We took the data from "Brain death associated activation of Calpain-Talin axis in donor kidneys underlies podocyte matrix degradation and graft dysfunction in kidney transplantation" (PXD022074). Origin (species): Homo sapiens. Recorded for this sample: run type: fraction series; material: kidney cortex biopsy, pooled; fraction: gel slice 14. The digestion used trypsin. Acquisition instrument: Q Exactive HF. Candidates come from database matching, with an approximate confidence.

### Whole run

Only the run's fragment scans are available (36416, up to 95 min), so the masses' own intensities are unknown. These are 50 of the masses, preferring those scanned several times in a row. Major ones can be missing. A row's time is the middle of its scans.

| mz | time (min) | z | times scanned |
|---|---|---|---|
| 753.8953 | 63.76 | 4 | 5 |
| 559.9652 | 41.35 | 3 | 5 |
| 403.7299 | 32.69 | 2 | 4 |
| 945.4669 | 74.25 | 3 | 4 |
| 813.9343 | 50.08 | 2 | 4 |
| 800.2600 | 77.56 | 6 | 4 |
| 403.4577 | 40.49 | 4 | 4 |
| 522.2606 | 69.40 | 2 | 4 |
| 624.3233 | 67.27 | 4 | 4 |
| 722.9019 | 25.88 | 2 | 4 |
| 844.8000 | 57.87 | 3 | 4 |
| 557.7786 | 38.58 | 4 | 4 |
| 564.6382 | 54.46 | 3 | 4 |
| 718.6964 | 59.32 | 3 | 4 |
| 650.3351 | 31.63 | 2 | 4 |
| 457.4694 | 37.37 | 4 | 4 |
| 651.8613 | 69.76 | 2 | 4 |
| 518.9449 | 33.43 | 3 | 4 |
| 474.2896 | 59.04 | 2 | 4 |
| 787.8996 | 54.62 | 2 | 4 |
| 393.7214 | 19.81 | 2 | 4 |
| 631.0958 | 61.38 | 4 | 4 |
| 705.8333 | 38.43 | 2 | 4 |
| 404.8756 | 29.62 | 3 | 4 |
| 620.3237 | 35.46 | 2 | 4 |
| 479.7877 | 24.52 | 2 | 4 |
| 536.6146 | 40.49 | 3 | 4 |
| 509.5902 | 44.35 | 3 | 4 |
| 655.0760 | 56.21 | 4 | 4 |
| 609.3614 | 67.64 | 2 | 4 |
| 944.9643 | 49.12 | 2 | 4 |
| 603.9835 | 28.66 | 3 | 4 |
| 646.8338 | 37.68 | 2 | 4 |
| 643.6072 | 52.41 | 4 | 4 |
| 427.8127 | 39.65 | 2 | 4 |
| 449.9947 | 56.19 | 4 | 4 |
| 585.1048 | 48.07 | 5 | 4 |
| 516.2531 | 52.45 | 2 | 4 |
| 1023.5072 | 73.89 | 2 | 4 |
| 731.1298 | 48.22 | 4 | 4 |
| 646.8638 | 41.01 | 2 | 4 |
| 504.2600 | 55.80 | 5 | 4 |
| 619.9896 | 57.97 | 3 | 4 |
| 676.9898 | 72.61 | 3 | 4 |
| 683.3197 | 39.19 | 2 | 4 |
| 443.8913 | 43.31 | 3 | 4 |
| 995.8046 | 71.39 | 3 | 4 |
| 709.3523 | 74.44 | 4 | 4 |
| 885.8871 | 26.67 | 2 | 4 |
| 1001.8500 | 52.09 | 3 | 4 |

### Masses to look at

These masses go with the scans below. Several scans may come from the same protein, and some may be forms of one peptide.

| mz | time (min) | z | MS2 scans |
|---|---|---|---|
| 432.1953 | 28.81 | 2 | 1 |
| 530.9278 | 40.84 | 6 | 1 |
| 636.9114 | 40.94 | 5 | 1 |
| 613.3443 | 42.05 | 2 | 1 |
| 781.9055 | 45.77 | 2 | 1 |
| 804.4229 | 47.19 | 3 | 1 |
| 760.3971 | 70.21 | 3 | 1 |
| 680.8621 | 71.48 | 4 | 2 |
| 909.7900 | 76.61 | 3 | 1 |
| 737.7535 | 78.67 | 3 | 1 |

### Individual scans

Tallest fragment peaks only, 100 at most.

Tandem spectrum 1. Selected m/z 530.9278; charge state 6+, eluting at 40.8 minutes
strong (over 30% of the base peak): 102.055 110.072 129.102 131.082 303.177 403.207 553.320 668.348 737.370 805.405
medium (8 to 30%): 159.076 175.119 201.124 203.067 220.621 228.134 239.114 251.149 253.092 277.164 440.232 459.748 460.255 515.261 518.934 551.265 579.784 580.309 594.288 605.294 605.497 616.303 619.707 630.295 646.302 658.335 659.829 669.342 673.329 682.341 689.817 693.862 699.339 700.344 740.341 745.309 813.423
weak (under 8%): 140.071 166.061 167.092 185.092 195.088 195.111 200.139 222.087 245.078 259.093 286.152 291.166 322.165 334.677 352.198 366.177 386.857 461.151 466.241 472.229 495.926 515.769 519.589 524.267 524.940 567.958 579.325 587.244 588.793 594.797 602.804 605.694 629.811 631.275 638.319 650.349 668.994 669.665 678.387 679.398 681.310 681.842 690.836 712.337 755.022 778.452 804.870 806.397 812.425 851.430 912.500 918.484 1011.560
Fragment matches: 175.12 y1 | 303.18 y2 | 440.23 y3 | 220.62 y3^2 | 553.32 y4 | 277.16 y4^2 | 668.35 y5 | 334.68 y5^2 | 805.41 y6 | 403.21 y6^2 | 918.48 y7 | 459.75 y7^2 | 524.27 y8^2 | 588.79 y9^2 | 646.30 y10^2 | 689.82 y11^2 | 740.34 y12^2 | 804.87 y13^2 | 159.08 b2 | 515.26 b5 | 630.30 b6 | 745.31 b7 | 551.27 b10^2 | 673.33 b12^2 | 737.37 b13^2 | 524.94 b14^3 | 851.43 b15^2 | 567.96 b15^3 | 668.99 b18^3 | 755.02 b20^3 | 286.15 y2-17 | 650.35 y5-18 | 579.78 y9-18^2 | 681.31 y11-17^2 | 131.08 a2 | 201.12 internal-SI | 203.07 internal-DS | 245.08 internal-ED | 251.15 internal-IH | 253.09 internal-HD | 259.09 internal-EE | 366.18 internal-IHD | 461.15 internal-SDEE | 102.06 imm. E | 110.07 imm. H
Rank 1: SAAREDDSIRPFKVETSDEEIHDLHQR (99%)

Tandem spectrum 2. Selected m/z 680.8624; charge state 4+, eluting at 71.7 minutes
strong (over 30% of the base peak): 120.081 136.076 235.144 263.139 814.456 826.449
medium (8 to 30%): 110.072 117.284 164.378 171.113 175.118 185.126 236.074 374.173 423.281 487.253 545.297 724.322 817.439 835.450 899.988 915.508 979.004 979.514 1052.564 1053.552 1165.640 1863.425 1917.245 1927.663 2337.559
Fragment matches: 175.12 y1 | 814.46 y6 | 915.51 y7 | 1052.56 y8 | 1165.64 y9 | 826.45 y13^2 | 899.99 y14^2 | 263.14 b2 | 817.44 y13-18^2 | 235.14 a2 | 374.17 internal-PFE | 487.25 internal-PFEL | 110.07 imm. H | 120.08 imm. F | 136.08 imm. Y
Rank 1: VYVPTGFSAFPFELLHTPEKWVR (90%)

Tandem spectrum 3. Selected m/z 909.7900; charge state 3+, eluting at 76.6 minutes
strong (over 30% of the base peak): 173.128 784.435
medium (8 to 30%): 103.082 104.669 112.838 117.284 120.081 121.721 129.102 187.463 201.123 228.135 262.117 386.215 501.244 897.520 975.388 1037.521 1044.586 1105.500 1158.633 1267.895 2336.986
Fragment matches: 386.22 y3 | 501.24 y4 | 784.44 y7 | 897.52 y8 | 1044.59 y9 | 1158.63 y10 | 201.12 b2 | 173.13 a2 | 228.14 internal-IN | 262.12 internal-NF | 120.08 imm. F
Rank 1: TVVN[Deamidated]GKEC[Carbamidomethyl]INFASFNFLGLLDNPR selected as M+1 (70%); else TVVNGKEC[Carbamidomethyl]IN[Deamidated]FASFNFLGLLDNPR selected as M+1 (15%); else TVVNGKEC[Carbamidomethyl]INFASFNFLGLLDNPR selected as M+2 (5%)

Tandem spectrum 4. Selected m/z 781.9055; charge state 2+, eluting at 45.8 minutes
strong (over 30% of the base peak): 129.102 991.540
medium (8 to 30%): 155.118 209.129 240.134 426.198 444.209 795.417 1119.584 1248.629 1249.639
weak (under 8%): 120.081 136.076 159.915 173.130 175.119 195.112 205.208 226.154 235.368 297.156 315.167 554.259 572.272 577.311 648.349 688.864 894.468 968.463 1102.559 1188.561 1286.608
Fragment matches: 175.12 y1 | 577.31 y5 | 648.35 y6 | 795.42 y7 | 991.54 y9 | 1119.58 y10 | 1248.63 y11 | 688.86 y12^2 | 315.17 b3 | 444.21 b4 | 572.27 b5 | 1102.56 y10-17 | 297.16 b3-18 | 426.20 b4-18 | 554.26 b5-18 | 120.08 imm. F | 1249.64 y11 13C
Rank 1: GEKEQPVFAMTGLR (99%)

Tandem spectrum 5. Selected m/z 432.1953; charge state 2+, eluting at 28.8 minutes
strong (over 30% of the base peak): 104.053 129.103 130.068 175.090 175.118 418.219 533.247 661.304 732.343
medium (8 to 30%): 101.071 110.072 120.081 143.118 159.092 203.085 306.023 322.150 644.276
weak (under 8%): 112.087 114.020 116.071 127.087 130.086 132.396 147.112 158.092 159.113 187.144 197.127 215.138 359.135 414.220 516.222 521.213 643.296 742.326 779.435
Fragment matches: 175.12 y1 | 418.22 y3 | 533.25 y4 | 661.30 y5 | 732.34 y6 | 203.09 b2 | 158.09 y1-17 | 516.22 y4-17 | 643.30 y5-18 | 644.28 y5-17 | 322.15 y5-18^2 | 175.09 a2 | 359.14 internal-DGW | 101.07 imm. Q | 104.05 imm. M | 112.09 imm. R-17 | 159.09 imm. W
Rank 1: MAQDGWR (99%)

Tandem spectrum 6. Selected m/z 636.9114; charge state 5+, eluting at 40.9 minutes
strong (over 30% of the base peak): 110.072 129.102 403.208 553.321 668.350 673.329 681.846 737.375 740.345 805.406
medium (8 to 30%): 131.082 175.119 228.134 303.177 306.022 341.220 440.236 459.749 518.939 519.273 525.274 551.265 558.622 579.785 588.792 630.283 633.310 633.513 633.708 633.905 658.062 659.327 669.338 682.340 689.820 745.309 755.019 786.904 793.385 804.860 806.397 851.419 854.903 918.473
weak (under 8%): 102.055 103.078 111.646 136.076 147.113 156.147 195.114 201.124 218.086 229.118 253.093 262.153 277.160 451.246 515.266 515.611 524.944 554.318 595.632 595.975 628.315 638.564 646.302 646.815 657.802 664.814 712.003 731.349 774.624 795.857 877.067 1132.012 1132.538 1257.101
Same neutral mass as scan 1, in a different charge state and at about the same time. Recurring here: scan 1's y6^2, y7, y7^2, y9^2, y10^2, y11^2, y12^2 and y13^2.
Fragment matches: 175.12 y1 | 303.18 y2 | 440.24 y3 | 553.32 y4 | 277.16 y4^2 | 668.35 y5 | 805.41 y6 | 403.21 y6^2 | 918.47 y7 | 459.75 y7^2 | 588.79 y9^2 | 646.30 y10^2 | 689.82 y11^2 | 740.35 y12^2 | 804.86 y13^2 | 515.27 b5 | 630.28 b6 | 745.31 b7 | 551.27 b10^2 | 673.33 b12^2 | 737.38 b13^2 | 786.90 b14^2 | 524.94 b14^3 | 851.42 b15^2 | 712.00 b19^3 | 1132.01 b20^2 | 755.02 b20^3 | 1257.10 b22^2 | 579.79 y9-18^2 | 731.35 y12-18^2 | 795.86 y13-18^2 | 664.81 b12-17^2 | 131.08 a2 | 633.31 precursor-18^5 | 633.51 precursor-17^5 | 201.12 internal-SI | 229.12 internal-VE | 253.09 internal-HD | 102.06 imm. E | 110.07 imm. H | 633.71 precursor-17^5 13C | 633.91 precursor-17^5 13C2
Rank 1: SAAREDDSIRPFKVETSDEEIHDLHQR (99%)

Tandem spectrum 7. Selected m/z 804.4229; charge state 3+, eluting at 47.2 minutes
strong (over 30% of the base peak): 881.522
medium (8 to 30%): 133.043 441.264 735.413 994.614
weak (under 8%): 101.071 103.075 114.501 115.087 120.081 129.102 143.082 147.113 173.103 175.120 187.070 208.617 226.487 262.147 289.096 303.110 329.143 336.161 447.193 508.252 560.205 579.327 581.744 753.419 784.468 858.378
Fragment matches: 147.11 y1 | 784.47 y7 | 881.52 y8 | 441.26 y8^2 | 994.61 y9 | 143.08 b2 | 303.11 b3 | 858.38 b8 | 129.10 y1-18 | 115.09 a2 | 289.10 internal-C[Carbamidomethyl]Q | 329.14 internal-QEA | 508.25 internal-PPNAQ | 101.07 imm. Q | 120.08 imm. F | 133.04 imm. C(cam)
Rank 1: AAC[Carbamidomethyl]QEAQVFGNQLIPPNAQVKK (90%)

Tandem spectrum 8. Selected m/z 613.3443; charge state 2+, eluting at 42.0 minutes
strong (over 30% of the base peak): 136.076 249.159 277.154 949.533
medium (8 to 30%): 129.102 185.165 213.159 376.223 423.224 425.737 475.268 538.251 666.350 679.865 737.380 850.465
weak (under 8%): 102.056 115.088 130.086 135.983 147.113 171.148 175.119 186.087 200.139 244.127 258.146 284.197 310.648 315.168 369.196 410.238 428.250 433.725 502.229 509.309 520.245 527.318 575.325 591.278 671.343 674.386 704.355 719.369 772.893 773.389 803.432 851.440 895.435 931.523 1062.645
Fragment matches: 147.11 y1 | 423.22 y3 | 538.25 y4 | 666.35 y5 | 737.38 y6 | 369.20 y6^2 | 850.47 y7 | 425.74 y7^2 | 949.53 y8 | 475.27 y8^2 | 277.15 b2 | 376.22 b3 | 129.10 y1-18 | 130.09 y1-17 | 258.15 y2-18 | 520.25 y4-18 | 719.37 y6-18 | 931.52 y8-18 | 249.16 a2 | 185.17 internal-IV-28 | 200.14 internal-AK | 213.16 internal-IV | 244.13 internal-KD | 284.20 internal-VLA | 315.17 internal-AKD | 428.25 internal-LAKD | 102.06 imm. E | 136.08 imm. Y
Rank 1: YIVLAKDFEK (99%)

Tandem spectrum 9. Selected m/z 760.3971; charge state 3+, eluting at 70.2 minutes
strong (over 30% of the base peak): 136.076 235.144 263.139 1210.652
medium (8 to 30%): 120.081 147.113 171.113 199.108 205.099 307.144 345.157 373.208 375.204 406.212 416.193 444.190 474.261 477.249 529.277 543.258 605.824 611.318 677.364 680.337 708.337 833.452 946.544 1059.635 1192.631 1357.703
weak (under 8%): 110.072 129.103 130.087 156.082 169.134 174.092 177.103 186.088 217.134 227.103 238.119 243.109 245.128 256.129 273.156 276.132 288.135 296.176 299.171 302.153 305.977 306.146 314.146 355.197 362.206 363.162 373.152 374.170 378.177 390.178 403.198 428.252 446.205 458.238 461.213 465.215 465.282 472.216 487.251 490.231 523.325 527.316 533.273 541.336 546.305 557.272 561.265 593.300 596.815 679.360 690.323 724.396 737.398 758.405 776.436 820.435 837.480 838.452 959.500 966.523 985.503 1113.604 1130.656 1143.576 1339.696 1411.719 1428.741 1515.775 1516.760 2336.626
Compared with scan 2, the neutral mass is about 441.25 Da lighter. Shared peaks include scan 2's b2. Moved by the same mass, divided by the ion's charge: scan 2's y6 to 373.21 (y3 here), y7 to 474.26 (y4 here), y8 to 611.32 (y5 here), y9 to 724.40 (y6 here), y13^2 to 605.82 (y10^2 here).
Fragment matches: 147.11 y1 | 373.21 y3 | 474.26 y4 | 611.32 y5 | 724.40 y6 | 837.48 y7 | 966.52 y8 | 1113.60 y9 | 1210.65 y10 | 605.82 y10^2 | 1357.70 y11 | 679.36 y11^2 | 1428.74 y12 | 1515.78 y13 | 758.41 y13^2 | 959.50 y17^2 | 263.14 b2 | 362.21 b3 | 129.10 y1-18 | 130.09 y1-17 | 355.20 y3-18 | 593.30 y5-18 | 1192.63 y10-18 | 596.82 y10-18^2 | 1339.70 y11-18 | 1411.72 y12-17 | 245.13 b2-18 | 235.14 a2 | 171.11 internal-PT-28 | 199.11 internal-PT | 227.10 internal-PE | 238.12 internal-PTG-18 | 256.13 internal-PTG | 288.14 internal-TGF-18 | 306.15 internal-TGF | 374.17 internal-PFE | 403.20 internal-PTGF | 465.28 internal-LLHT | 487.25 internal-PFEL | 490.23 internal-PTGFS | 561.27 internal-PTGFSA | 737.40 internal-PFELLH | 110.07 imm. H | 120.08 imm. F | 136.08 imm. Y
Rank 1: VYVPTGFSAFPFELLHTPEK (99%)
Probably co-isolated: FGANAILGVSLAVC[Carbamidomethyl]K (2+, m/z 760.42): 205.10 b2 | 276.13 b3 | 307.14 y2 | 390.18 b4 | 406.21 y3 | 461.21 b5 | 477.25 y4 | 677.36 y6 | 776.44 y7 | 833.45 y8 | 946.54 y9 | 1130.66 y11

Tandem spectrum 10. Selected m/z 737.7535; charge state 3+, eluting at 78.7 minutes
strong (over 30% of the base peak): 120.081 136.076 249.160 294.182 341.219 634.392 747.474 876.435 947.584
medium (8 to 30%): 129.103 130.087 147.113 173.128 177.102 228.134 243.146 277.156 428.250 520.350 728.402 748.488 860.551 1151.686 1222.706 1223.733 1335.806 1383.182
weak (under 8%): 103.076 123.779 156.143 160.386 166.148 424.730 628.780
Fragment matches: 147.11 y1 | 294.18 y2 | 520.35 y4 | 634.39 y5 | 747.47 y6 | 860.55 y7 | 947.58 y8 | 1151.69 y10 | 1222.71 y11 | 1335.81 y12 | 277.16 b2 | 876.44 b7 | 129.10 y1-18 | 130.09 y1-17 | 249.16 a2 | 228.13 internal-LN | 243.15 internal-NK | 341.22 internal-LLN | 428.25 internal-SLLN | 120.08 imm. F | 136.08 imm. Y
Rank 1: LYEENKVIAGFSLLNLLFK (99%)

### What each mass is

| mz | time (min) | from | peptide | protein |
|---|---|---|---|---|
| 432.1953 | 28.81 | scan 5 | MAQDGWR | NAGA |
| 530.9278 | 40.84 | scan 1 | SAAREDDSIRPFKVETSDEEIHDLHQR | EPHX1 |
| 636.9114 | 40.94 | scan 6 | SAAREDDSIRPFKVETSDEEIHDLHQR | EPHX1 |
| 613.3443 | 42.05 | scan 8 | YIVLAKDFEK | PSMC4 |
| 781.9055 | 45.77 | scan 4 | GEKEQPVFAMTGLR | AGK |
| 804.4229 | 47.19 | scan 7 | AAC[Carbamidomethyl]QEAQVFGNQLIPPNAQVKK | AGK |
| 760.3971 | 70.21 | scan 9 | VYVPTGFSAFPFELLHTPEK | EPHX1 |
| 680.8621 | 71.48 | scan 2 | VYVPTGFSAFPFELLHTPEKWVR | EPHX1 |
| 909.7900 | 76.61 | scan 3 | TVVN[Deamidated]GKEC[Carbamidomethyl]INFASFNFLGLLDNPR selected as M+1 (uncertain) | SPTLC1 |
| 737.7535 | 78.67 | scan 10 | LYEENKVIAGFSLLNLLFK | VAT1L |

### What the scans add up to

- Scans 1, 2, 6 and 9: 3 peptides of Epoxide hydrolase 1 (EPHX1, P07099). These scans cover residues 40-66 and 392-414 of its 455 residues.
- Scans 4 and 7: 2 peptides of Acylglycerol kinase, mitochondrial (AGK, Q53H12). These scans cover residues 41-62 and 197-210 of its 422 residues.